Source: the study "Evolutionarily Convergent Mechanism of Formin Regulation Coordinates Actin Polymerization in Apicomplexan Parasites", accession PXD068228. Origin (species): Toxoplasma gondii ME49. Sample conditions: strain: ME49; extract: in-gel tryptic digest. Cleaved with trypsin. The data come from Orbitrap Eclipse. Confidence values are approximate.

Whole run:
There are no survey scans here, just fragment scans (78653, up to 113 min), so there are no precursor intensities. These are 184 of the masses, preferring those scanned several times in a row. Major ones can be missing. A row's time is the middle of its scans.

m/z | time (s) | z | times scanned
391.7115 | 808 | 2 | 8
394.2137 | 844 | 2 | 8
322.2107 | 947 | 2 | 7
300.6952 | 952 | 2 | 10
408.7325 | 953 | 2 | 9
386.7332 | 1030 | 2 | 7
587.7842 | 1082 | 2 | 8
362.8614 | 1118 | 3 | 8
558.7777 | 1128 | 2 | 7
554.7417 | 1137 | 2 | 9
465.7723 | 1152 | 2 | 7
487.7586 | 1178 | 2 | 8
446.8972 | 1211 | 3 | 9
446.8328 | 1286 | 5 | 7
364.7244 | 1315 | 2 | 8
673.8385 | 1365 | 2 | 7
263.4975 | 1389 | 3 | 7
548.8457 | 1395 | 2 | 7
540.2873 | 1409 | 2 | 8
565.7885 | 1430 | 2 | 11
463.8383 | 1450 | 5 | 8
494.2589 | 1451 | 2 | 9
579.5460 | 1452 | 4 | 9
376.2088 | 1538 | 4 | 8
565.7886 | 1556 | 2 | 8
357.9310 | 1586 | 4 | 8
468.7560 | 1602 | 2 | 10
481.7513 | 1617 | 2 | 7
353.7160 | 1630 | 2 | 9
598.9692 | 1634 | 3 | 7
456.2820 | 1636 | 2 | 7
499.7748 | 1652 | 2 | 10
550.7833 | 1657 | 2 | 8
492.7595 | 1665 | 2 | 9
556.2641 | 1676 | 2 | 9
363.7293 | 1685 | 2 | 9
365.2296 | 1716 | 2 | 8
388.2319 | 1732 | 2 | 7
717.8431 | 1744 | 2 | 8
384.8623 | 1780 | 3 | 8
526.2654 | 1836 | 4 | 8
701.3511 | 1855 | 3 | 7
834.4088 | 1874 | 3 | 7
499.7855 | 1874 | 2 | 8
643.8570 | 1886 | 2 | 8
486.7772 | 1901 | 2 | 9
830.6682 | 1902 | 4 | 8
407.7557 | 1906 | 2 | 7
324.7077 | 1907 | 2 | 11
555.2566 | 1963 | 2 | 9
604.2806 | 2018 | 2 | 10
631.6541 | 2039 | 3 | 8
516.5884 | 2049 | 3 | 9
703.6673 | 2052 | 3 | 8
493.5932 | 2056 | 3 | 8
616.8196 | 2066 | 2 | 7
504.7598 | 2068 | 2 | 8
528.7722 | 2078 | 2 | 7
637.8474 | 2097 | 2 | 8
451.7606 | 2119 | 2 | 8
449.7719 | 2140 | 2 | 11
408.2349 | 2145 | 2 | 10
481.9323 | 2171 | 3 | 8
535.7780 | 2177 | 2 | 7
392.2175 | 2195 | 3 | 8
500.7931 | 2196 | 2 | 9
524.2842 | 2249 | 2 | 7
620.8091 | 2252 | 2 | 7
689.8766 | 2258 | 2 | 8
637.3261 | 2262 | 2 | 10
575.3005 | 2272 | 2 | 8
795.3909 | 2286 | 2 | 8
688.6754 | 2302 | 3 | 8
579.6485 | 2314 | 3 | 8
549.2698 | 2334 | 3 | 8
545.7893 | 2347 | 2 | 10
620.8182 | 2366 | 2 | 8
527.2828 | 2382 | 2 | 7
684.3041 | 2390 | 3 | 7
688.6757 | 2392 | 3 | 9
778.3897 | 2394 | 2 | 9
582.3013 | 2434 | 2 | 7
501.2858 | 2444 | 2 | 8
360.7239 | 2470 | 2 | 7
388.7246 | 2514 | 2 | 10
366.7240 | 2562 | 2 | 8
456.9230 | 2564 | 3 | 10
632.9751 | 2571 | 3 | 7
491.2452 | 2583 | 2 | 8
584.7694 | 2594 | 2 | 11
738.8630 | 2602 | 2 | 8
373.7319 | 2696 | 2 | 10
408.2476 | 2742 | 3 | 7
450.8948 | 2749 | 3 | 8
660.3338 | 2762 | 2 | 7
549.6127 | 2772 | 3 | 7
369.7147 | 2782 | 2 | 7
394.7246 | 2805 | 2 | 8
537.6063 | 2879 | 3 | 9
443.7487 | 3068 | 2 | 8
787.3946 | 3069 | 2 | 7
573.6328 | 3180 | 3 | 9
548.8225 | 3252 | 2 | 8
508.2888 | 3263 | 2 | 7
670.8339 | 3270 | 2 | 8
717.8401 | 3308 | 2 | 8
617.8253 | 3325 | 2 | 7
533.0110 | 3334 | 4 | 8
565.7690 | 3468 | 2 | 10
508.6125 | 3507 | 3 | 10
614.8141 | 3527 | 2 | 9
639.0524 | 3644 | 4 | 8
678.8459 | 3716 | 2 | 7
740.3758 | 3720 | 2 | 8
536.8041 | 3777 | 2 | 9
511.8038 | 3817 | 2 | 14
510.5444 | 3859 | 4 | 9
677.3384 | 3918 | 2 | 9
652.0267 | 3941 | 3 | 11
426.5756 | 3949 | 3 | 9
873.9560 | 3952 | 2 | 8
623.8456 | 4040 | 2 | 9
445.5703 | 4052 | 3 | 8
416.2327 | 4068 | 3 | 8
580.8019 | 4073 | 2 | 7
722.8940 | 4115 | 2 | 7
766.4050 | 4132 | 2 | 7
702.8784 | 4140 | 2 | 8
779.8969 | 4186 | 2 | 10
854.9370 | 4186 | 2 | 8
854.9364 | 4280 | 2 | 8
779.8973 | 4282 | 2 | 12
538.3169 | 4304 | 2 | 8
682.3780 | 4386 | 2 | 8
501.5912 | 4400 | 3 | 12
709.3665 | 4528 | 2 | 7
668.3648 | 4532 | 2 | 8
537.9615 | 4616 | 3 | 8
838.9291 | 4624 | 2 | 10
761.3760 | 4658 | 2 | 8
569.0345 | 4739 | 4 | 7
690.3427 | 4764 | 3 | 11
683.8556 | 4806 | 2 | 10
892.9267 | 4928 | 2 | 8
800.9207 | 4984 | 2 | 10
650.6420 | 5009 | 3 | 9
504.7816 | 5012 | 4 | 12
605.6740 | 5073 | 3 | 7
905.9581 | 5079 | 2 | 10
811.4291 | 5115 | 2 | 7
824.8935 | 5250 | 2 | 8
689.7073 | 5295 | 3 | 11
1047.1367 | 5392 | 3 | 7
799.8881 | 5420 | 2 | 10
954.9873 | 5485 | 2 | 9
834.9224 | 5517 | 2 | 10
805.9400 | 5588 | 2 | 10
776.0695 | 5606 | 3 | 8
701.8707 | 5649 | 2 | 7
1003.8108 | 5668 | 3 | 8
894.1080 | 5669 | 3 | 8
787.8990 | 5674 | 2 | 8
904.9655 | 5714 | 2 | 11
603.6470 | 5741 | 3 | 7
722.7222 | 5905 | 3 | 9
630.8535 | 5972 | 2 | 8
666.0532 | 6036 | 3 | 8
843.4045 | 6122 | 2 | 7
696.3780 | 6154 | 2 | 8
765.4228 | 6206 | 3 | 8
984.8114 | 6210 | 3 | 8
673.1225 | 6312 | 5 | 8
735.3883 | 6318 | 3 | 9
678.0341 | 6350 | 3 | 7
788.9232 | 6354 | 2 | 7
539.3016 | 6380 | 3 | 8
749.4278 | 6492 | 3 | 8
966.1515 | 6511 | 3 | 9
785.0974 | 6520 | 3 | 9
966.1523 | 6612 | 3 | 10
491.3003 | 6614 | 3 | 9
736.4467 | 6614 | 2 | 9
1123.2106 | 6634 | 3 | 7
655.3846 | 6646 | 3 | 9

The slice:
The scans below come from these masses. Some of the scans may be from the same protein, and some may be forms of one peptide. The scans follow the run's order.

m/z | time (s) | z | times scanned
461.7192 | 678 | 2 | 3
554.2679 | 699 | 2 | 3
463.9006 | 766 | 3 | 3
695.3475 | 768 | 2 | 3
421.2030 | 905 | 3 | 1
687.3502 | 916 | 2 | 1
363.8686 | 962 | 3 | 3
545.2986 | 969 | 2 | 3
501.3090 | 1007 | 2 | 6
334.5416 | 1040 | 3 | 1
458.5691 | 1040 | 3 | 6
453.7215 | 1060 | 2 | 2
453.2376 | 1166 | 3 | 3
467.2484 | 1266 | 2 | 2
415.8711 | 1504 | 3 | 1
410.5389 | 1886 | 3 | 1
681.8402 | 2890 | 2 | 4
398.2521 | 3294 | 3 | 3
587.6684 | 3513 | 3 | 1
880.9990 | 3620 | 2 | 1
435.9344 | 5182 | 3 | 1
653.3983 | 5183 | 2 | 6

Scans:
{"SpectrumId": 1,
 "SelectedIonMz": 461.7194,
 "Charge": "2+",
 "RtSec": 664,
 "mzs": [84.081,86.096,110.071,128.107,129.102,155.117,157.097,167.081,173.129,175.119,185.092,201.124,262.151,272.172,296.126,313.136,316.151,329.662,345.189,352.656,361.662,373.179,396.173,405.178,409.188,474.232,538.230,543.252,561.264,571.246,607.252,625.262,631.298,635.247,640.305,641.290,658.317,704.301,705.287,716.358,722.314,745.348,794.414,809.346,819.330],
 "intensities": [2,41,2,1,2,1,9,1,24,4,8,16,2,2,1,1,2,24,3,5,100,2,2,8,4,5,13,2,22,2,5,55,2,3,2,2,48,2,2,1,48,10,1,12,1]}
Best hit: ISPSEM[Oxidation]SR
Match confidence: 99%
Protein: ATP synthase subunit alpha (TGRH88_034710, A0A7J6K5K9)
Explained peaks: {"86.096": "imm L/I", "157.097": "internal SP-CO", "167.081": "internal SP-H2O", "173.129": "a2", "175.119": "y1", "185.092": "internal SP", "201.124": "b2", "262.151": "y2", "313.136": "y5++", "329.662": "y6-CH4SO++", "345.189": "y3-CH4SO", "352.656": "y6-H2O++", "361.662": "y6++", "373.179": "y7-CH4SO++", "396.173": "y7-H2O++", "405.178": "y7++", "409.188": "y3", "474.232": "y4-CH4SO", "538.230": "y4", "561.264": "y5-CH4SO", "607.252": "y5-H2O", "625.262": "y5", "658.317": "y6-CH4SO", "704.301": "y6-H2O", "705.287": "y6-NH3", "722.314": "y6", "745.348": "y7-CH4SO", "809.346": "y7"}

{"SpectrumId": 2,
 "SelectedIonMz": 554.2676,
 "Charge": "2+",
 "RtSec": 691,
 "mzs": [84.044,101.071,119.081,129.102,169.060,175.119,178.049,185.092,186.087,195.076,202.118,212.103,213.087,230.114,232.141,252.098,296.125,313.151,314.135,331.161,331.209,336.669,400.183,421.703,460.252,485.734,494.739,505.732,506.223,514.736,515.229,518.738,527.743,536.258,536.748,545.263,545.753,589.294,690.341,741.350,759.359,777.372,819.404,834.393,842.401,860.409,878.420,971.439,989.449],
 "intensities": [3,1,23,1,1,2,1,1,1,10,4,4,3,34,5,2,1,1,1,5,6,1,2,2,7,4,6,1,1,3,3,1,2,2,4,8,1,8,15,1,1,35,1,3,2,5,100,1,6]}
Best hit: TQTSTEEVGR
Match confidence: 99%
Protein: ATP synthase subunit alpha (TGRH88_034710, A0A7J6K5K9)
Explained peaks: {"84.044": "imm E-H2O", "101.071": "imm Q", "175.119": "y1", "202.118": "a2", "212.103": "b2-H2O", "213.087": "b2-NH3", "230.114": "b2", "232.141": "y2", "313.151": "b3-H2O", "314.135": "b3-NH3", "331.161": "b3", "331.209": "y3", "336.669": "y6-H2O++", "400.183": "b4-H2O", "460.252": "y4", "494.739": "y9-H2O++", "545.263": "parent-H2O++", "545.753": "parent-NH3++", "589.294": "y5", "690.341": "y6", "759.359": "y7-H2O", "777.372": "y7", "860.409": "y8-H2O", "878.420": "y8", "989.449": "y9-NH3"}

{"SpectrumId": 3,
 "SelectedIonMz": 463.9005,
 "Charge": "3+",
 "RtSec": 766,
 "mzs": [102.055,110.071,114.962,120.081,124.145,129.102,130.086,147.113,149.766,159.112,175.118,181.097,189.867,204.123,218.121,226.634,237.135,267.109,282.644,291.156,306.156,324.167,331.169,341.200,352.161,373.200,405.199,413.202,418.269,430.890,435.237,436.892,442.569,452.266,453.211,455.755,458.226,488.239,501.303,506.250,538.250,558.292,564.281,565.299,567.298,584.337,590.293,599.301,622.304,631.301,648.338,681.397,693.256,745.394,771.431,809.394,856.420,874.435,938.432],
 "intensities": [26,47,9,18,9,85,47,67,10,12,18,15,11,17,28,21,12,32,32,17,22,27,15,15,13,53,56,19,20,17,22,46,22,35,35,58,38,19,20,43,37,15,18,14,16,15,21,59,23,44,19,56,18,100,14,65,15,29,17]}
Best hit: KSVHEPM[Oxidation]M[Oxidation]TGLK
Match confidence: 99%
Protein: ATP synthase subunit alpha (TGRH88_034710, A0A7J6K5K9)
Explained peaks: {"102.055": "imm E", "110.071": "imm H", "129.102": "y1-H2O", "130.086": "y1-NH3", "147.113": "y1", "159.112": "y3++", "218.121": "b4-NH3++", "226.634": "b4++", "237.135": "internal VH", "267.109": "internal HE", "282.644": "b5-NH3++", "291.156": "b5++", "306.156": "internal SVH-H2O", "324.167": "internal SVH", "331.169": "b6-NH3++", "373.200": "y7-CH4SO++", "405.199": "y7++", "413.202": "b7++", "418.269": "y4", "435.237": "b4-NH3", "442.569": "parent-CH4SO+++", "452.266": "b4", "453.211": "internal SVHE", "458.226": "parent-NH3+++", "501.303": "y5-CH4SO", "506.250": "y9-CH4SO++", "538.250": "y9++", "564.281": "b5-NH3", "565.299": "y5", "599.301": "y11-CH4SO++", "622.304": "b11++", "631.301": "y11++", "648.338": "y6-CH4SO", "745.394": "y7-CH4SO", "809.394": "y7", "874.435": "y8-CH4SO", "938.432": "y8"}

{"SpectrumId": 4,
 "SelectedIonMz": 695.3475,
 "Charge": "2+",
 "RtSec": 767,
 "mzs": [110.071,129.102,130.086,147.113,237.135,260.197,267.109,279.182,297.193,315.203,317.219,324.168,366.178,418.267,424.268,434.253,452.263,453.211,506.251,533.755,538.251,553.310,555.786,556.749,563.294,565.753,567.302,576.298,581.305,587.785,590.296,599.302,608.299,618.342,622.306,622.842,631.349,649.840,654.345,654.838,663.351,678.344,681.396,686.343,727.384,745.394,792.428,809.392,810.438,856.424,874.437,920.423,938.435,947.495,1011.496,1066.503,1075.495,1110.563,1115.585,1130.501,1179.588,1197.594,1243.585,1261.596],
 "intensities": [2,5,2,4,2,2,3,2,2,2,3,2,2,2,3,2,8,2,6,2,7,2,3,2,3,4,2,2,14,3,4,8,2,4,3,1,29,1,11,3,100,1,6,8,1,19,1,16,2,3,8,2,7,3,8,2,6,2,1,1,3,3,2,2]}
Same neutral mass as scan 3, in a different charge state and at about the same time. Shared peaks include scan 3's b4, y1, y4, y7, y8 and y9++.
Best hit: KSVHEPM[Oxidation]M[Oxidation]TGLK
Match confidence: 99%
Protein: ATP synthase subunit alpha (TGRH88_034710, A0A7J6K5K9)
Explained peaks: {"110.071": "imm H", "129.102": "y1-H2O", "130.086": "y1-NH3", "147.113": "y1", "260.197": "y2", "297.193": "b3-H2O", "315.203": "b3", "317.219": "y3", "324.168": "internal SVH", "366.178": "internal VHE", "418.267": "y4", "424.268": "a4", "434.253": "b4-H2O", "452.263": "b4", "453.211": "internal SVHE", "506.251": "y9-CH4SO++", "538.251": "y9++", "553.310": "a5", "555.786": "y10-CH4SO++", "556.749": "b10-H2O++", "563.294": "b5-H2O", "565.753": "b10++", "581.305": "b5", "587.785": "y10++", "663.351": "parent-CH4SO++", "686.343": "parent-H2O++", "745.394": "y7-CH4SO", "809.392": "y7", "874.437": "y8-CH4SO", "920.423": "y8-H2O", "938.435": "y8", "1011.496": "y9-CH4SO", "1066.503": "b10-CH4SO", "1075.495": "y9", "1110.563": "y10-CH4SO", "1130.501": "b10", "1179.588": "b11-CH4SO", "1197.594": "y11-CH4SO", "1243.585": "b11", "1261.596": "y11"}

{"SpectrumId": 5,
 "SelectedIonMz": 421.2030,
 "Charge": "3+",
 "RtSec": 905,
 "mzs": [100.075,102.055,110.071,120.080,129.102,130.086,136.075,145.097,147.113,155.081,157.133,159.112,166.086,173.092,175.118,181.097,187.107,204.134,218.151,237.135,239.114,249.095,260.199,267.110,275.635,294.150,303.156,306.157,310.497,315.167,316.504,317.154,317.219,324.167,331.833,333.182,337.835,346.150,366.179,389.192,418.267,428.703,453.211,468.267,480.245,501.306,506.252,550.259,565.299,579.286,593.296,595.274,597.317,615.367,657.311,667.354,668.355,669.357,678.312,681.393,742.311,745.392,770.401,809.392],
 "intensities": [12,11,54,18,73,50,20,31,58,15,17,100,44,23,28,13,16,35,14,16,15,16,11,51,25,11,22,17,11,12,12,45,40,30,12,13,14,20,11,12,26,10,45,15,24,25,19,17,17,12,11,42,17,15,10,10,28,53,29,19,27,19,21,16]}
Relative to scan 3, the neutral mass is about 128.09 Da lighter. The peaks in common include that scan's y1, y3++, y4, y5 and y7. Shifted by that mass: that scan's b4 to 324.167 (b3 here).
Best hit: SVHEPM[Oxidation]M[Oxidation]TGLK
Match confidence: 99%
Protein: ATP synthase subunit alpha (TGRH88_034710, A0A7J6K5K9)
Explained peaks: {"102.055": "imm E", "110.071": "imm H", "129.102": "y1-H2O", "130.086": "y1-NH3", "147.113": "y1", "159.112": "y3++", "187.107": "b2", "260.199": "y2", "275.635": "b5++", "306.157": "b3-H2O", "317.219": "y3", "324.167": "b3", "366.179": "internal VHE", "418.267": "y4", "453.211": "b4", "501.306": "y5-CH4SO", "550.259": "b5", "565.299": "y5", "745.392": "y7-CH4SO", "809.392": "y7"}

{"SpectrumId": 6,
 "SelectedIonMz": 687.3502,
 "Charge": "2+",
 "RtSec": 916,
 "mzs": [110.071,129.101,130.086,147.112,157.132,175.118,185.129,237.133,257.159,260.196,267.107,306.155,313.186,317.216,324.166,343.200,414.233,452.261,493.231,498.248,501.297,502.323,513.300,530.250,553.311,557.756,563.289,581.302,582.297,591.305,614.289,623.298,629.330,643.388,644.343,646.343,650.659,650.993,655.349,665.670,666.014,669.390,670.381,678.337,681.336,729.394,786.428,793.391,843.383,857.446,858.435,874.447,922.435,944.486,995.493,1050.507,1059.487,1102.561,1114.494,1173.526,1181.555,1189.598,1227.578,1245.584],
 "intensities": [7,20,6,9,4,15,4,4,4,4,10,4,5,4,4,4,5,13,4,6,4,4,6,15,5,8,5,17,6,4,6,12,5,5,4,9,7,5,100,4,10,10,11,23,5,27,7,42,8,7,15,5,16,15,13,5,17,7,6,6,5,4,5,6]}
Compared with scan 3, the neutral mass is about 15.99 Da lighter. Recurring here: that scan's b4 and y1. Moved by the same mass, divided by the ion's charge: scan 3's y7 to 793.391, y8 to 922.435, y9++ to 530.250, y11++ to 623.298.
Best hit: KSVHEPMM[Oxidation]TGLK
Match confidence: 55%
Other contenders: KSVHEPM[Oxidation]MTGLK (confidence 40%)
The peaks do not settle the modification site.
Protein: ATP synthase subunit alpha (TGRH88_034710, A0A7J6K5K9)
Explained peaks (first sequence): {"110.071": "imm H", "129.101": "y1-H2O", "130.086": "y1-NH3", "147.112": "y1", "260.196": "y2", "306.155": "internal SVH-H2O", "317.216": "y3", "324.166": "internal SVH", "452.261": "b4", "498.248": "y9-CH4SO++", "501.297": "y5-CH4SO", "530.250": "y9++", "557.756": "b10++", "563.289": "b5-H2O", "581.302": "b5", "614.289": "b11++", "623.298": "y11++", "655.349": "parent-CH4SO++", "678.337": "parent-H2O++", "729.394": "y7-CH4SO", "793.391": "y7", "858.435": "y8-CH4SO", "922.435": "y8", "995.493": "y9-CH4SO", "1059.487": "y9", "1114.494": "b10", "1227.578": "b11", "1245.584": "y11"}

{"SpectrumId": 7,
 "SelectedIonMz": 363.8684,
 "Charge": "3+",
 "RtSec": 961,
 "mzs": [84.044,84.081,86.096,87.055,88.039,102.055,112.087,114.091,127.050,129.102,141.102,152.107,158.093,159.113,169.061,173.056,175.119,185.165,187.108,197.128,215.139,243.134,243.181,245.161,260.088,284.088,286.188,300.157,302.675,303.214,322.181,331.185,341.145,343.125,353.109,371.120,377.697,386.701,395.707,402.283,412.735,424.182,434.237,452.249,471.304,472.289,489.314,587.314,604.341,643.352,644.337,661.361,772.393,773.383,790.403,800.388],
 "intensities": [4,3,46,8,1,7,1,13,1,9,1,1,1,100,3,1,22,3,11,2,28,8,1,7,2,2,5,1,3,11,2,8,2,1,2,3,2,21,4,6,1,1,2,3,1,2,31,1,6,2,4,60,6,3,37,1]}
Best hit: SVLEGDSVKR
Match confidence: 99%
Protein: ATP synthase subunit alpha (TGRH88_034710, A0A7J6K5K9)
Explained peaks: {"84.044": "imm E-H2O", "84.081": "imm K-NH3", "86.096": "imm L/I", "88.039": "imm D", "102.055": "imm E", "112.087": "imm R-NH3", "158.093": "y1-NH3", "159.113": "a2", "173.056": "internal GD", "175.119": "y1", "187.108": "b2", "215.139": "internal LE-CO", "243.134": "internal LE", "245.161": "y4++", "260.088": "internal GDS", "286.188": "y2-NH3", "300.157": "internal LEG", "302.675": "y5++", "303.214": "y2", "322.181": "y6-H2O++", "331.185": "y6++", "386.701": "y7-H2O++", "395.707": "y7++", "402.283": "y3", "452.249": "y8++", "471.304": "y4-H2O", "472.289": "y4-NH3", "489.314": "y4", "587.314": "y5-NH3", "604.341": "y5", "643.352": "y6-H2O", "644.337": "y6-NH3", "661.361": "y6", "772.393": "y7-H2O", "773.383": "y7-NH3", "790.403": "y7"}

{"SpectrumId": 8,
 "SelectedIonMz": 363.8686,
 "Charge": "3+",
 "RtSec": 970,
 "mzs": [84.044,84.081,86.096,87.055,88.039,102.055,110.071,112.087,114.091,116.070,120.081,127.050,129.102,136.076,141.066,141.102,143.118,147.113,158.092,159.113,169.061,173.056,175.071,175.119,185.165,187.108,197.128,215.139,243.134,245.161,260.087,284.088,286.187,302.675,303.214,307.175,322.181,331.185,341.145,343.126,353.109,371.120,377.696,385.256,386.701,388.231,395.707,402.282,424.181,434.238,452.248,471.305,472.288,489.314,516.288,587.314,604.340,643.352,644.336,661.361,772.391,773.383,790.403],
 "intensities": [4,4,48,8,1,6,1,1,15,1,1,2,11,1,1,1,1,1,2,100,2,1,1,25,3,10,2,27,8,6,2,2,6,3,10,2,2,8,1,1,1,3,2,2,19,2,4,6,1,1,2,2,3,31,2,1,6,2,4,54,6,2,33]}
Same precursor as scan 7 and at about the same time. Recurring here: scan 7's y4++, y5, y5++, y6, y6++, y7, y7++ and y8++.
Best hit: SVLEGDSVKR
Match confidence: 99%
Protein: ATP synthase subunit alpha (TGRH88_034710, A0A7J6K5K9)
Explained peaks: {"84.044": "imm E-H2O", "84.081": "imm K-NH3", "86.096": "imm L/I", "88.039": "imm D", "102.055": "imm E", "112.087": "imm R-NH3", "158.092": "y1-NH3", "159.113": "a2", "173.056": "internal GD", "175.119": "y1", "187.108": "b2", "215.139": "internal LE-CO", "243.134": "internal LE", "245.161": "y4++", "260.087": "internal GDS", "286.187": "y2-NH3", "302.675": "y5++", "303.214": "y2", "322.181": "y6-H2O++", "331.185": "y6++", "385.256": "y3-NH3", "386.701": "y7-H2O++", "395.707": "y7++", "402.282": "y3", "452.248": "y8++", "471.305": "y4-H2O", "472.288": "y4-NH3", "489.314": "y4", "587.314": "y5-NH3", "604.340": "y5", "643.352": "y6-H2O", "644.336": "y6-NH3", "661.361": "y6", "772.391": "y7-H2O", "773.383": "y7-NH3", "790.403": "y7"}

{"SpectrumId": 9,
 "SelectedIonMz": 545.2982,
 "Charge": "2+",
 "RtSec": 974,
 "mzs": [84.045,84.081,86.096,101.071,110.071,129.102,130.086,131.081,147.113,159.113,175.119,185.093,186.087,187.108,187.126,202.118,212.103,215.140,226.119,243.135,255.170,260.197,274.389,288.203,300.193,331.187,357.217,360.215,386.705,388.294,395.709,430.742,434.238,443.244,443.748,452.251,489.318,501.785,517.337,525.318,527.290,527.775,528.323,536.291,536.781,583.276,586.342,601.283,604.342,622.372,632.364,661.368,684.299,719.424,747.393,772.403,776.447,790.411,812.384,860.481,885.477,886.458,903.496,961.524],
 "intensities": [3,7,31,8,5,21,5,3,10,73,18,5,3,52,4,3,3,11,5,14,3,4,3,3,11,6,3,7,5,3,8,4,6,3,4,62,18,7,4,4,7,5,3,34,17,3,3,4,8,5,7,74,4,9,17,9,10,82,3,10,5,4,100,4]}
Same neutral mass as scan 7, in a different charge state and at about the same time. Recurring here: that scan's y1, y4, y5, y6, y6++, y7, y7++ and y8++.
Best hit: SVLEGDSVKR
Match confidence: 99%
Protein: ATP synthase subunit alpha (TGRH88_034710, A0A7J6K5K9)
Explained peaks: {"84.045": "imm E-H2O", "84.081": "imm K-NH3", "86.096": "imm L/I", "159.113": "a2", "175.119": "y1", "187.108": "b2", "215.140": "internal LE-CO", "243.135": "internal LE", "300.193": "b3", "331.187": "y6++", "386.705": "y7-H2O++", "395.709": "y7++", "443.244": "y8-H2O++", "452.251": "y8++", "489.318": "y4", "501.785": "y9++", "536.291": "parent-H2O++", "536.781": "parent-NH3++", "583.276": "b6-H2O", "601.283": "b6", "604.342": "y5", "661.368": "y6", "772.403": "y7-H2O", "790.411": "y7", "885.477": "y8-H2O", "886.458": "y8-NH3", "903.496": "y8"}

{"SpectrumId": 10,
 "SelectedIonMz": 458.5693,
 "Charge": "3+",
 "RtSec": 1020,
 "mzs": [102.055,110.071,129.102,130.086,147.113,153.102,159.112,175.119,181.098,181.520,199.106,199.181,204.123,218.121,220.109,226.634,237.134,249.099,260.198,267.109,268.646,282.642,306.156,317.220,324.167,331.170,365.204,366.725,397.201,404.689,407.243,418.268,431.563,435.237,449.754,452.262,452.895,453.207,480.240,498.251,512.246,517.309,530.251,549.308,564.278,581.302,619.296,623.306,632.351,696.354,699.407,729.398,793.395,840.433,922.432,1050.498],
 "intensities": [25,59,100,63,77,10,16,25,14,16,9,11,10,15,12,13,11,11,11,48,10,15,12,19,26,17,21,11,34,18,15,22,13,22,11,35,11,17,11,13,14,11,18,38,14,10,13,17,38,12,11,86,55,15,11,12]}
Against scan 3, the neutral mass is about 15.99 Da lighter. Shared peaks include scan 3's b4, b4++, y1, y3++ and y4. Shifted by that mass, divided by the ion's charge: scan 3's y5 to 549.308, y7 to 793.395, y7++ to 397.201, y8 to 922.432, y9++ to 530.251.
Best hit: KSVHEPM[Oxidation]MTGLK
Match confidence: 95%
Other contenders: KSVHEPMM[Oxidation]TGLK (confidence 5%)
The peaks do not settle the modification site.
Protein: ATP synthase subunit alpha (TGRH88_034710, A0A7J6K5K9)
Explained peaks (first sequence): {"102.055": "imm E", "110.071": "imm H", "129.102": "y1-H2O", "130.086": "y1-NH3", "147.113": "y1", "159.112": "y3++", "199.106": "b2-NH3", "218.121": "b4-NH3++", "226.634": "b4++", "237.134": "internal VH", "249.099": "internal HE-H2O", "260.198": "y2", "267.109": "internal HE", "282.642": "b5-NH3++", "306.156": "internal SVH-H2O", "317.220": "y3", "324.167": "internal SVH", "331.170": "b6-NH3++", "365.204": "y7-CH4SO++", "397.201": "y7++", "404.689": "b7-NH3++", "418.268": "y4", "435.237": "b4-NH3", "452.262": "b4", "452.895": "parent-NH3+++", "453.207": "y8-NH3++", "498.251": "y9-CH4SO++", "530.251": "y9++", "549.308": "y5", "564.278": "b5-NH3", "581.302": "b5", "623.306": "y11++", "696.354": "y6", "729.398": "y7-CH4SO", "793.395": "y7", "922.432": "y8", "1050.498": "b10-CH4SO"}

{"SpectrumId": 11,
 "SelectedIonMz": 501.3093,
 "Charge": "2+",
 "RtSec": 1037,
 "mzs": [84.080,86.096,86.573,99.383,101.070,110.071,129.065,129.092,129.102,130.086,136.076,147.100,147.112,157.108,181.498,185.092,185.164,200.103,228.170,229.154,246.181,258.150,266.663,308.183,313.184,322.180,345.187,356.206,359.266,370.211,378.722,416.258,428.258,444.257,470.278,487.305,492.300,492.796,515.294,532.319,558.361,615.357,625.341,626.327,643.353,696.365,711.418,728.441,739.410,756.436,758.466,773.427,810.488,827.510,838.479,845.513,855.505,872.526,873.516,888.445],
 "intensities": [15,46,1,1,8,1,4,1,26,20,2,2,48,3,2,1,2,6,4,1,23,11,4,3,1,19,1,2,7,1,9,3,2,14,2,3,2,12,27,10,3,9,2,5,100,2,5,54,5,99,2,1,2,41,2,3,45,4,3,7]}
Best hit: RSTVAQIVK
Match confidence: 99%
Protein: ATP synthase subunit alpha (TGRH88_034710, A0A7J6K5K9)
Explained peaks: {"84.080": "imm K-NH3", "86.096": "imm L/I", "101.070": "imm Q", "129.102": "y1-H2O", "130.086": "y1-NH3", "147.112": "y1", "200.103": "internal AQ", "228.170": "y2-H2O", "229.154": "y2-NH3", "246.181": "y2", "258.150": "b5++", "322.180": "b6++", "345.187": "b3", "359.266": "y3", "370.211": "b7-NH3++", "378.722": "b7++", "416.258": "a4", "428.258": "b8++", "444.257": "b4", "492.300": "parent-H2O++", "492.796": "parent-NH3++", "515.294": "b5", "558.361": "y5", "615.357": "a6", "625.341": "b6-H2O", "626.327": "b6-NH3", "643.353": "b6", "728.441": "a7", "739.410": "b7-NH3", "756.436": "b7", "827.510": "a8", "838.479": "b8-NH3", "845.513": "y8", "855.505": "b8"}

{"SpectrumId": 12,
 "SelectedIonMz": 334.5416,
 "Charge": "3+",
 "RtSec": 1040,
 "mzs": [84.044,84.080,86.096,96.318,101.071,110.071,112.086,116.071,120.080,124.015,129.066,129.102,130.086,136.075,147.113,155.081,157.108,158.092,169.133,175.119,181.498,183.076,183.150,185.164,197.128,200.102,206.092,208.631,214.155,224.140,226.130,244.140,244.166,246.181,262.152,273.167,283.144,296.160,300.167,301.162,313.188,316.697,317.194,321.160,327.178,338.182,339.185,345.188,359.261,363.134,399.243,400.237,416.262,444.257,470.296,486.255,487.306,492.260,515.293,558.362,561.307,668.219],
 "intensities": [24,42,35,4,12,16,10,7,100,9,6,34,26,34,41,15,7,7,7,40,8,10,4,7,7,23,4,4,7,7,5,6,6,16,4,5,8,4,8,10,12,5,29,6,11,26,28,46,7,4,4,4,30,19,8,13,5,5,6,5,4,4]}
Same neutral mass as scan 11, at another charge and at about the same time. Recurring here: scan 11's b3, b4, b5, y1, y2, y3 and y5.
Best hit: RSTVAQIVK
Match confidence: 99%
Protein: ATP synthase subunit alpha (TGRH88_034710, A0A7J6K5K9)
Explained peaks: {"84.044": "imm Q-NH3", "84.080": "imm K-NH3", "86.096": "imm L/I", "101.071": "imm Q", "112.086": "imm R-NH3", "129.102": "y1-H2O", "130.086": "y1-NH3", "147.113": "y1", "226.130": "b2-H2O", "244.140": "b2", "244.166": "y4++", "246.181": "y2", "313.188": "internal AQI", "317.194": "a3", "327.178": "b3-H2O", "345.188": "b3", "359.261": "y3", "416.262": "a4", "444.257": "b4", "470.296": "y4-NH3", "515.293": "b5", "558.362": "y5"}

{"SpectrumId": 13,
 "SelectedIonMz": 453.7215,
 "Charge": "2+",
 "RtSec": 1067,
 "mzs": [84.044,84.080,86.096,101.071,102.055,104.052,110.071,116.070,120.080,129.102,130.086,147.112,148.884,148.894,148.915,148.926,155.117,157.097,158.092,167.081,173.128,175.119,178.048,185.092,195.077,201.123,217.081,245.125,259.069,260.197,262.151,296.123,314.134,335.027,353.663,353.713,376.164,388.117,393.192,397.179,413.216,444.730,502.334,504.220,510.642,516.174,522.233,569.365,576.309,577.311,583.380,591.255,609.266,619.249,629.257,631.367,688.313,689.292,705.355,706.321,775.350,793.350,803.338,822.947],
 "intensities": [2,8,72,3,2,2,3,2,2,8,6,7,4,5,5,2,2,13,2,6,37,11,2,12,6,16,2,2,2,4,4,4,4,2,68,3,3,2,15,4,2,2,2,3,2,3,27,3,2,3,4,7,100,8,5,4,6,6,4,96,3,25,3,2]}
Compared with scan 1, this peptide measures about 16.00 Da lighter. Recurring here: that scan's b2, y1 and y2. Moved by the same mass, divided by the ion's charge: scan 1's y3 to 393.192, y4 to 522.233, y5 to 609.266, y6 to 706.321, y6++ to 353.663.
Best hit: ISPSEMSR
Match confidence: 99%
Protein: ATP synthase subunit alpha (TGRH88_034710, A0A7J6K5K9)
Explained peaks: {"84.044": "imm E-H2O", "86.096": "imm L/I", "102.055": "imm E", "104.052": "imm M", "157.097": "internal SP-CO", "158.092": "y1-NH3", "167.081": "internal SP-H2O", "173.128": "a2", "175.119": "y1", "185.092": "internal SP", "201.123": "b2", "217.081": "internal SE", "245.125": "y2-NH3", "262.151": "y2", "296.123": "internal PSE-H2O", "314.134": "internal PSE", "353.663": "y6++", "376.164": "y3-NH3", "393.192": "y3", "397.179": "y7++", "504.220": "y4-H2O", "522.233": "y4", "591.255": "y5-H2O", "609.266": "y5", "688.313": "y6-H2O", "689.292": "y6-NH3", "706.321": "y6", "793.350": "y7"}

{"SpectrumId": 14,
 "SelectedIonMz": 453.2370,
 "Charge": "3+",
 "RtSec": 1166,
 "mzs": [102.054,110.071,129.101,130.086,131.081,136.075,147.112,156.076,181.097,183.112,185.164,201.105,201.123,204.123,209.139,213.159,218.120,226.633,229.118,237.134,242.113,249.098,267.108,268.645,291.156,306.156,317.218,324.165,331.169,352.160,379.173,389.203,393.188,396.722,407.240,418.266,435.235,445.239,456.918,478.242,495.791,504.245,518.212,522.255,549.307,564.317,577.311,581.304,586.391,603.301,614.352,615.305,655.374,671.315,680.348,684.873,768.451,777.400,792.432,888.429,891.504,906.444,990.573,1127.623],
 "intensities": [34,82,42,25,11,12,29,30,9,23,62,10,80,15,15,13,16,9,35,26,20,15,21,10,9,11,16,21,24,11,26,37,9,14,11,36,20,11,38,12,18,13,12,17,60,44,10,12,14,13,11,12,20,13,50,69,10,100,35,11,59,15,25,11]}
Against scan 10, the neutral mass is about 16.00 Da lighter. The peaks in common include scan 10's b4++, b5, y1, y3, y4 and y5. Moved by the same mass, divided by the ion's charge: scan 10's y6 to 680.348, y7 to 777.400, y7++ to 389.203, y8 to 906.444, y9++ to 522.255.
Best hit: KSVHEPMMTGLK
Match confidence: 99%
Protein: ATP synthase subunit alpha (TGRH88_034710, A0A7J6K5K9)
Explained peaks: {"102.054": "imm E", "110.071": "imm H", "129.101": "y1-H2O", "130.086": "y1-NH3", "147.112": "y1", "201.123": "y4-NH3++", "209.139": "internal VH-CO", "218.120": "b4-NH3++", "226.633": "b4++", "237.134": "internal VH", "249.098": "internal HE-H2O", "267.108": "internal HE", "291.156": "b5++", "306.156": "internal SVH-H2O", "317.218": "y3", "324.165": "internal SVH", "331.169": "b6-NH3++", "389.203": "y7++", "418.266": "y4", "435.235": "b4-NH3", "518.212": "internal PMMTG", "522.255": "y9++", "549.307": "y5", "581.304": "b5", "615.305": "y11++", "680.348": "y6", "777.400": "y7", "888.429": "y8-H2O", "906.444": "y8"}

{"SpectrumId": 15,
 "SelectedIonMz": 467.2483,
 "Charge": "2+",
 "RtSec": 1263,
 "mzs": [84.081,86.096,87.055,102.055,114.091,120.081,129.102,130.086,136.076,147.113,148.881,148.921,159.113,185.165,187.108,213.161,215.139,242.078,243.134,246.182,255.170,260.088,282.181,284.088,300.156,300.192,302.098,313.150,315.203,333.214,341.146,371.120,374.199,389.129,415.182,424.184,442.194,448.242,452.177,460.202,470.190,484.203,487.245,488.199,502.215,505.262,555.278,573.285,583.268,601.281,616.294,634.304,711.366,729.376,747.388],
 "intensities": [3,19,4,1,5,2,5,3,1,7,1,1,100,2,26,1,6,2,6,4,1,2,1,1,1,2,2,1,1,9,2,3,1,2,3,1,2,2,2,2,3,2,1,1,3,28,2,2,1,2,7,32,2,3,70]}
Relative to scan 9, the neutral mass is about 156.10 Da lighter. The peaks in common include that scan's b2, b3 and b6. Moved by the same mass: scan 9's y4 to 333.214 (y3 here), y5 to 448.242 (y4 here), y6 to 505.262 (y5 here), y7 to 634.304 (y6 here), y8 to 747.388 (y7 here).
Best hit: SVLEGDSVK
Match confidence: 99%
Protein: ATP synthase subunit alpha (TGRH88_034710, A0A7J6K5K9)
Explained peaks: {"84.081": "imm K-NH3", "86.096": "imm L/I", "102.055": "imm E", "129.102": "y1-H2O", "130.086": "y1-NH3", "147.113": "y1", "159.113": "a2", "185.165": "internal VL-CO", "187.108": "b2", "213.161": "internal VL", "215.139": "internal LE-CO", "242.078": "internal GDS-H2O", "243.134": "internal LE", "246.182": "y2", "260.088": "internal GDS", "282.181": "b3-H2O", "284.088": "internal EGD-H2O", "300.156": "internal LEG", "300.192": "b3", "302.098": "internal EGD", "315.203": "y3-H2O", "333.214": "y3", "374.199": "y7++", "389.129": "internal EGDS", "415.182": "internal LEGD", "448.242": "y4", "505.262": "y5", "573.285": "a6", "583.268": "b6-H2O", "601.281": "b6", "616.294": "y6-H2O", "634.304": "y6", "729.376": "y7-H2O", "747.388": "y7"}

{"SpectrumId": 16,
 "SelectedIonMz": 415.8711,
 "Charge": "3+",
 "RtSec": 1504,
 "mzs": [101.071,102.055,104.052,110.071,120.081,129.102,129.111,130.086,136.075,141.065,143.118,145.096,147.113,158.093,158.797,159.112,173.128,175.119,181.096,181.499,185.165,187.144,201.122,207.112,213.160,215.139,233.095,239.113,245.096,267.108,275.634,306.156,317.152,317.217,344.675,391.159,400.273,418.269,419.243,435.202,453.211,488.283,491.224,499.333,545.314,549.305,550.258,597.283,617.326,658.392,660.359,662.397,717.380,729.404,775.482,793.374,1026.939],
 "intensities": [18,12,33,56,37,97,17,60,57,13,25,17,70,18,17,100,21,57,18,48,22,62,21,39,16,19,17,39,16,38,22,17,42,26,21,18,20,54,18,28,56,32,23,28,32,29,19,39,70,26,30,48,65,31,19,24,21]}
Against scan 5, this peptide measures about 16.00 Da lighter. The peaks in common include scan 5's b4, b5, b5++, y1, y3, y3++ and y4. Shifted by that mass: that scan's y5 to 549.305.
Best hit: SVHEPM[Oxidation]MTGLK
Match confidence: 90%
Other contenders: SVHEPMM[Oxidation]TGLK (confidence 5%)
The peaks do not settle the modification site.
Protein: ATP synthase subunit alpha (TGRH88_034710, A0A7J6K5K9)
Explained peaks (first sequence): {"102.055": "imm E", "104.052": "imm M", "110.071": "imm H", "129.102": "y1-H2O", "130.086": "y1-NH3", "147.113": "y1", "159.112": "y3++", "201.122": "y4-NH3++", "275.634": "b5++", "306.156": "b3-H2O", "317.217": "y3", "418.269": "y4", "435.202": "b4-H2O", "453.211": "b4", "549.305": "y5", "550.258": "b5"}

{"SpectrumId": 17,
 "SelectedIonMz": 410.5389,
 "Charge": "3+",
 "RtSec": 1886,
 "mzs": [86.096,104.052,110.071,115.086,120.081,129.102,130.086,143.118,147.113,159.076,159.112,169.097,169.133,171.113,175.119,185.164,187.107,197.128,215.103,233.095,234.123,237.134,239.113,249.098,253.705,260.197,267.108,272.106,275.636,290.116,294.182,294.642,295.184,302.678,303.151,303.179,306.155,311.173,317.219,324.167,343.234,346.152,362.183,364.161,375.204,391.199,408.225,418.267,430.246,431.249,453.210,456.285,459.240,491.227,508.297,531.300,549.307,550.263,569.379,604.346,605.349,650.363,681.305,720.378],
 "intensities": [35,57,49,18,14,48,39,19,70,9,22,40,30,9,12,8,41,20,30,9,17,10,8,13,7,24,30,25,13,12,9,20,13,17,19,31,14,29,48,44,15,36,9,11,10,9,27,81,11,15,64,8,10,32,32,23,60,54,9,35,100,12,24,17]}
Relative to scan 16, the neutral mass is about 16.00 Da lighter. Recurring here: scan 16's b4, b5, b5++, y1, y3, y3++, y4 and y5.
Best hit: SVHEPMMTGLK
Match confidence: 99%
Protein: ATP synthase subunit alpha (TGRH88_034710, A0A7J6K5K9)
Explained peaks: {"86.096": "imm L/I", "104.052": "imm M", "110.071": "imm H", "129.102": "y1-H2O", "130.086": "y1-NH3", "143.118": "internal GL-CO", "147.113": "y1", "159.076": "internal TG", "159.112": "y3++", "169.097": "b2-H2O", "171.113": "internal GL", "187.107": "b2", "233.095": "internal MT", "237.134": "internal VH", "239.113": "internal HE-CO", "249.098": "internal HE-H2O", "260.197": "y2", "267.108": "internal HE", "272.106": "internal MTG-H2O", "275.636": "b5++", "290.116": "internal MTG", "306.155": "b3-H2O", "317.219": "y3", "324.167": "b3", "346.152": "internal HEP-H2O", "364.161": "internal HEP", "418.267": "y4", "453.210": "b4", "531.300": "y5-H2O", "549.307": "y5", "550.263": "b5", "681.305": "b6"}

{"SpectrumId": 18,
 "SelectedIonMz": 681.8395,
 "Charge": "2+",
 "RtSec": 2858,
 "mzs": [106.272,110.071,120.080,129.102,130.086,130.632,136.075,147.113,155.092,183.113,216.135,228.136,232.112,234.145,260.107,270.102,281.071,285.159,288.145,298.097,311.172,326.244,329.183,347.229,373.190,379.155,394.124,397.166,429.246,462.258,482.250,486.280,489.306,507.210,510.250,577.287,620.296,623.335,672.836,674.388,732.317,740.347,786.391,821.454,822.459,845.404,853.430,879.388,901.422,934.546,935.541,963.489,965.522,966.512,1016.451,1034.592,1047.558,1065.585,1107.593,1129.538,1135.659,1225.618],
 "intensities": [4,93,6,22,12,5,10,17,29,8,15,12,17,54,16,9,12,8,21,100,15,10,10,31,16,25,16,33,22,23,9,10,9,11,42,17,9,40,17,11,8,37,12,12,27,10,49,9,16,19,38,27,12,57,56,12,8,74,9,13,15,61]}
Best hit: HC[Carbamidomethyl]VIIYDDLSK
Match confidence: 99%
Protein: ATP synthase subunit alpha (TGRH88_034710, A0A7J6K5K9)
Explained peaks: {"110.071": "imm H", "129.102": "y1-H2O", "130.086": "y1-NH3", "136.075": "imm Y", "147.113": "y1", "216.135": "y2-H2O", "232.112": "internal C[Carbamidomethyl]V-CO", "234.145": "y2", "260.107": "internal C[Carbamidomethyl]V", "270.102": "a2", "298.097": "b2", "326.244": "internal VII", "347.229": "y3", "373.190": "internal C[Carbamidomethyl]VI", "379.155": "b3-H2O", "394.124": "internal YDD", "397.166": "b3", "462.258": "y4", "507.210": "internal IYDD", "510.250": "b4", "577.287": "y5", "623.335": "b5", "672.836": "parent-H2O++", "740.347": "y6", "786.391": "b6", "853.430": "y7", "901.422": "b7", "966.512": "y8", "1016.451": "b8", "1065.585": "y9", "1129.538": "b9", "1225.618": "y10"}
Probable second peptide in the scan: LNTVLFANDVKK, 2+, precursor 681.39. Ions: b2 228.136, b3 329.183, y4 489.306, y6 674.388, y7 821.454

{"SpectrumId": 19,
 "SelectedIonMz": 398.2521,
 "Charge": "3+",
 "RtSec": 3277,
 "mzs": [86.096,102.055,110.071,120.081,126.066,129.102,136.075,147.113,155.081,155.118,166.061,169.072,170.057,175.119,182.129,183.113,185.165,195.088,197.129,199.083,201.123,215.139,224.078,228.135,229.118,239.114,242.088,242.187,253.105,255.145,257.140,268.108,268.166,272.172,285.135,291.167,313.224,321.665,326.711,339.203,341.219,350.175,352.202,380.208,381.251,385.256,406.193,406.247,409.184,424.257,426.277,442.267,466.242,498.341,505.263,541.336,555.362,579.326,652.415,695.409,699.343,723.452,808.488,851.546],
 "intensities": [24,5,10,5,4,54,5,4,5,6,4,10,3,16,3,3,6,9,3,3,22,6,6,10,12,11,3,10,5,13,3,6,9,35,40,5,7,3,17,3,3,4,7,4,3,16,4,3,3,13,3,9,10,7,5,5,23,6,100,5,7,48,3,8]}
Best hit: VELKAPGIIPR
Match confidence: 99%
Protein: ATP synthase subunit alpha (TGRH88_034710, A0A7J6K5K9)
Explained peaks: {"86.096": "imm L/I", "102.055": "imm E", "155.081": "internal PG", "175.119": "y1", "201.123": "a2", "229.118": "b2", "242.187": "internal LK", "255.145": "y2-NH3", "268.166": "internal PGI", "272.172": "y2", "313.224": "internal LKA", "326.711": "y6++", "339.203": "b7-H2O++", "381.251": "internal PGII", "385.256": "y3", "426.277": "y8++", "442.267": "internal ELKA", "498.341": "y4", "541.336": "b5", "555.362": "y5", "652.415": "y6", "695.409": "b7", "723.452": "y7", "808.488": "b8", "851.546": "y8"}

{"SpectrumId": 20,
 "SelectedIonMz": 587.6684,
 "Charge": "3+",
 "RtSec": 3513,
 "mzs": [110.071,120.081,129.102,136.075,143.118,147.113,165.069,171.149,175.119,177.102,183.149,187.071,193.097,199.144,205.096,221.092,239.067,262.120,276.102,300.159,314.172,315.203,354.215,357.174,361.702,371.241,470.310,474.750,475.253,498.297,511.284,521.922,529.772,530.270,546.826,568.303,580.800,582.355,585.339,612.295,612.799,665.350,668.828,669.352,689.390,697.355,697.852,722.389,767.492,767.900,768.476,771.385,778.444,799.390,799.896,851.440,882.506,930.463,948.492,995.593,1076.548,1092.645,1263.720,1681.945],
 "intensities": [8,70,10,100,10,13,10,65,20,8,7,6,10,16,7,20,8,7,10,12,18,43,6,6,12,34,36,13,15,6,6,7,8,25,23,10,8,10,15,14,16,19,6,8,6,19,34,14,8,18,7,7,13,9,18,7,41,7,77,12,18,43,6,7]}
Best hit: VVDALGNPIDGKGPIPAK
Match confidence: 99%
Protein: ATP synthase subunit alpha (TGRH88_034710, A0A7J6K5K9)
Explained peaks: {"129.102": "y1-H2O", "147.113": "y1", "171.149": "a2", "199.144": "b2", "314.172": "b3", "315.203": "y3", "498.297": "b5", "546.826": "y11++", "582.355": "y6", "669.352": "b7", "767.492": "y8", "882.506": "y9", "995.593": "y10", "1092.645": "y11", "1263.720": "y13"}

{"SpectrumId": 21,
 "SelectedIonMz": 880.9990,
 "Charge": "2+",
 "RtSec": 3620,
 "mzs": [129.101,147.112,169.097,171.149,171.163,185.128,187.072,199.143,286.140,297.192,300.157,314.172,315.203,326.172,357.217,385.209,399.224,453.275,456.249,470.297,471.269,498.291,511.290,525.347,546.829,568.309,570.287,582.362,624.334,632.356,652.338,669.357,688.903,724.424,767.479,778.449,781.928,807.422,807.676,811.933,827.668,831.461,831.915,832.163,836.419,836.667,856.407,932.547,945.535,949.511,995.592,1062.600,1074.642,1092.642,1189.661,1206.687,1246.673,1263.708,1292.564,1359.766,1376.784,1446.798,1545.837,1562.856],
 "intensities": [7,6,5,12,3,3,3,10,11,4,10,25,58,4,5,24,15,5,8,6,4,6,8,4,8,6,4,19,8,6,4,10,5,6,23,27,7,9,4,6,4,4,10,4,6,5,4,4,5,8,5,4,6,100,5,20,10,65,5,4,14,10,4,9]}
Same neutral mass as scan 20, at another charge, but 2 min later. Shared peaks include that scan's y1, y3, y6, y8, y10, y11, y11++ and y13.
Best hit: VVDALGNPIDGKGPIPAK
Match confidence: 99%
Protein: ATP synthase subunit alpha (TGRH88_034710, A0A7J6K5K9)
Explained peaks: {"129.101": "y1-H2O", "147.112": "y1", "169.097": "internal PA", "171.149": "a2", "185.128": "internal AL", "187.072": "internal DA", "199.143": "b2", "286.140": "internal VDA", "297.192": "y3-H2O", "300.157": "internal DAL", "314.172": "b3", "315.203": "y3", "326.172": "internal PID", "385.209": "b4", "399.224": "internal VDAL", "470.297": "a5", "498.291": "b5", "511.290": "internal PIDGK", "525.347": "y5", "546.829": "y11++", "568.309": "internal PIDGKG", "582.362": "y6", "632.356": "y13++", "652.338": "b7-NH3", "669.357": "b7", "688.903": "y14++", "724.424": "y15++", "767.479": "y8", "781.928": "y16++", "831.461": "y17++", "995.592": "y10", "1074.642": "y11-H2O", "1092.642": "y11", "1189.661": "y12-NH3", "1206.687": "y12", "1246.673": "y13-NH3", "1263.708": "y13", "1359.766": "y14-NH3", "1376.784": "y14", "1446.798": "b15", "1545.837": "y16-NH3", "1562.856": "y16"}

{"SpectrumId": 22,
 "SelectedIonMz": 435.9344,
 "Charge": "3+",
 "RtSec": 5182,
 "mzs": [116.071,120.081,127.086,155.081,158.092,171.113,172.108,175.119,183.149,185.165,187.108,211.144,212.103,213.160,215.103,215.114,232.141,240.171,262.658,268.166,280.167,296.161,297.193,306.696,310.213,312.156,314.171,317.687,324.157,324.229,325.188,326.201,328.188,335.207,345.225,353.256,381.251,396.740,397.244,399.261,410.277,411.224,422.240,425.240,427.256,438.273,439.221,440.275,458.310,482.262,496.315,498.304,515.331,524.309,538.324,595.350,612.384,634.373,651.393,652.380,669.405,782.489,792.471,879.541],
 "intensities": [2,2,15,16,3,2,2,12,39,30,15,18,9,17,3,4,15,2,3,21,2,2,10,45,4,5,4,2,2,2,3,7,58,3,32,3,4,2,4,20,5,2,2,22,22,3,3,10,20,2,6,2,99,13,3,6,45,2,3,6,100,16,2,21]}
Best hit: IVDVPIGPGLLGR
Match confidence: 99%
Protein: ATP synthase subunit alpha (TGRH88_034710, A0A7J6K5K9)
Explained peaks: {"127.086": "internal GP-CO", "155.081": "internal GP", "158.092": "y1-NH3", "171.113": "internal IG", "175.119": "y1", "183.149": "internal PI-CO", "185.165": "a2", "187.108": "internal VD-CO", "211.144": "internal PI", "212.103": "internal GPG", "213.160": "b2", "215.103": "internal VD", "215.114": "y2-NH3", "232.141": "y2", "268.166": "internal PIG", "306.696": "y6++", "310.213": "internal VPI", "312.156": "internal DVP", "314.171": "internal VDV", "325.188": "internal IGPG", "328.188": "b3", "335.207": "y7++", "345.225": "y3", "381.251": "internal PGLL", "399.261": "a4", "411.224": "internal VDVP", "422.240": "internal PIGPG", "425.240": "internal DVPI", "427.256": "b4", "438.273": "internal PGLLG", "440.275": "y9++", "458.310": "y4", "496.315": "a5", "498.304": "y5-NH3", "515.331": "y5", "524.309": "b5", "612.384": "y6", "652.380": "y7-NH3", "669.405": "y7", "782.489": "y8", "879.541": "y9"}

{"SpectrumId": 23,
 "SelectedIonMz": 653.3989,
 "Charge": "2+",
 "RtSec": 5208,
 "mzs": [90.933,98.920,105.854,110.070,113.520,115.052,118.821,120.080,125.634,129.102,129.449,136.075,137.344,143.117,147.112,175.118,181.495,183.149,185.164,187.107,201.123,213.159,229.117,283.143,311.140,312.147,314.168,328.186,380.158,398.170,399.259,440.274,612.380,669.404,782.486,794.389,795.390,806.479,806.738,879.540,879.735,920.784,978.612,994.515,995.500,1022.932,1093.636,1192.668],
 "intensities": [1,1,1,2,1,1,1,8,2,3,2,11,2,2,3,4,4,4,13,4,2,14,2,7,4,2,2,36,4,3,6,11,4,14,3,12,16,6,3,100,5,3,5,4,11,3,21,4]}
The same neutral mass as scan 22, at another charge and at about the same time. The peaks in common include scan 22's b2, b3, y1, y6, y7, y8, y9 and y9++.
Best hit: IVDVPIGPGLLGR
Match confidence: 99%
Protein: ATP synthase subunit alpha (TGRH88_034710, A0A7J6K5K9)
Explained peaks: {"175.118": "y1", "185.164": "a2", "213.159": "b2", "328.186": "b3", "440.274": "y9++", "612.380": "y6", "669.404": "y7", "782.486": "y8", "879.540": "y9", "978.612": "y10", "1093.636": "y11"}

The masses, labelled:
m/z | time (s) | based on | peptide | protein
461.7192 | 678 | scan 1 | ISPSEM[Oxidation]SR | ATP synthase subunit alpha (A0A7J6K5K9)
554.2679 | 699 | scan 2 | TQTSTEEVGR | ATP synthase subunit alpha (A0A7J6K5K9)
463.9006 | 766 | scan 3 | KSVHEPM[Oxidation]M[Oxidation]TGLK | ATP synthase subunit alpha (A0A7J6K5K9)
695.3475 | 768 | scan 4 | KSVHEPM[Oxidation]M[Oxidation]TGLK | ATP synthase subunit alpha (A0A7J6K5K9)
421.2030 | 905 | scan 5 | SVHEPM[Oxidation]M[Oxidation]TGLK | ATP synthase subunit alpha (A0A7J6K5K9)
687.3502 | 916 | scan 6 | KSVHEPMM[Oxidation]TGLK (site uncertain) | ATP synthase subunit alpha (A0A7J6K5K9)
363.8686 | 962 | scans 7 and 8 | SVLEGDSVKR | ATP synthase subunit alpha (A0A7J6K5K9)
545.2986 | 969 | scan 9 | SVLEGDSVKR | ATP synthase subunit alpha (A0A7J6K5K9)
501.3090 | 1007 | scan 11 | RSTVAQIVK | ATP synthase subunit alpha (A0A7J6K5K9)
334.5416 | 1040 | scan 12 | RSTVAQIVK | ATP synthase subunit alpha (A0A7J6K5K9)
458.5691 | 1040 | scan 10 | KSVHEPM[Oxidation]MTGLK (site uncertain) | ATP synthase subunit alpha (A0A7J6K5K9)
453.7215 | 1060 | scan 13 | ISPSEMSR | ATP synthase subunit alpha (A0A7J6K5K9)
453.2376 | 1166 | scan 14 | KSVHEPMMTGLK | ATP synthase subunit alpha (A0A7J6K5K9)
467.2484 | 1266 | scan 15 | SVLEGDSVK | ATP synthase subunit alpha (A0A7J6K5K9)
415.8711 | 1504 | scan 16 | SVHEPM[Oxidation]MTGLK (site uncertain) | ATP synthase subunit alpha (A0A7J6K5K9)
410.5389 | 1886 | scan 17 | SVHEPMMTGLK | ATP synthase subunit alpha (A0A7J6K5K9)
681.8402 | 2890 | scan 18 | HC[Carbamidomethyl]VIIYDDLSK | ATP synthase subunit alpha (A0A7J6K5K9)
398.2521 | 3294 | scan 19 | VELKAPGIIPR | ATP synthase subunit alpha (A0A7J6K5K9)
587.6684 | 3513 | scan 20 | VVDALGNPIDGKGPIPAK | ATP synthase subunit alpha (A0A7J6K5K9)
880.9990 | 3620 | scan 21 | VVDALGNPIDGKGPIPAK | ATP synthase subunit alpha (A0A7J6K5K9)
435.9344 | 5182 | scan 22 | IVDVPIGPGLLGR | ATP synthase subunit alpha (A0A7J6K5K9)
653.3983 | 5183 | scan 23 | IVDVPIGPGLLGR | ATP synthase subunit alpha (A0A7J6K5K9)

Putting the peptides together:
- Scans 1, 2, 3, 4, 5, 6, 7, 8, 9, 10, 11, 12, 13, 14, 15, 16, 17, 18, 19, 20, 21, 22 and 23: 11 peptides of ATP synthase subunit alpha (TGRH88_034710, A0A7J6K5K9). These scans cover residues 54-61, 72-81, 132-141, 145-175, 180-202, 262-270 and 315-325 of its 565 residues.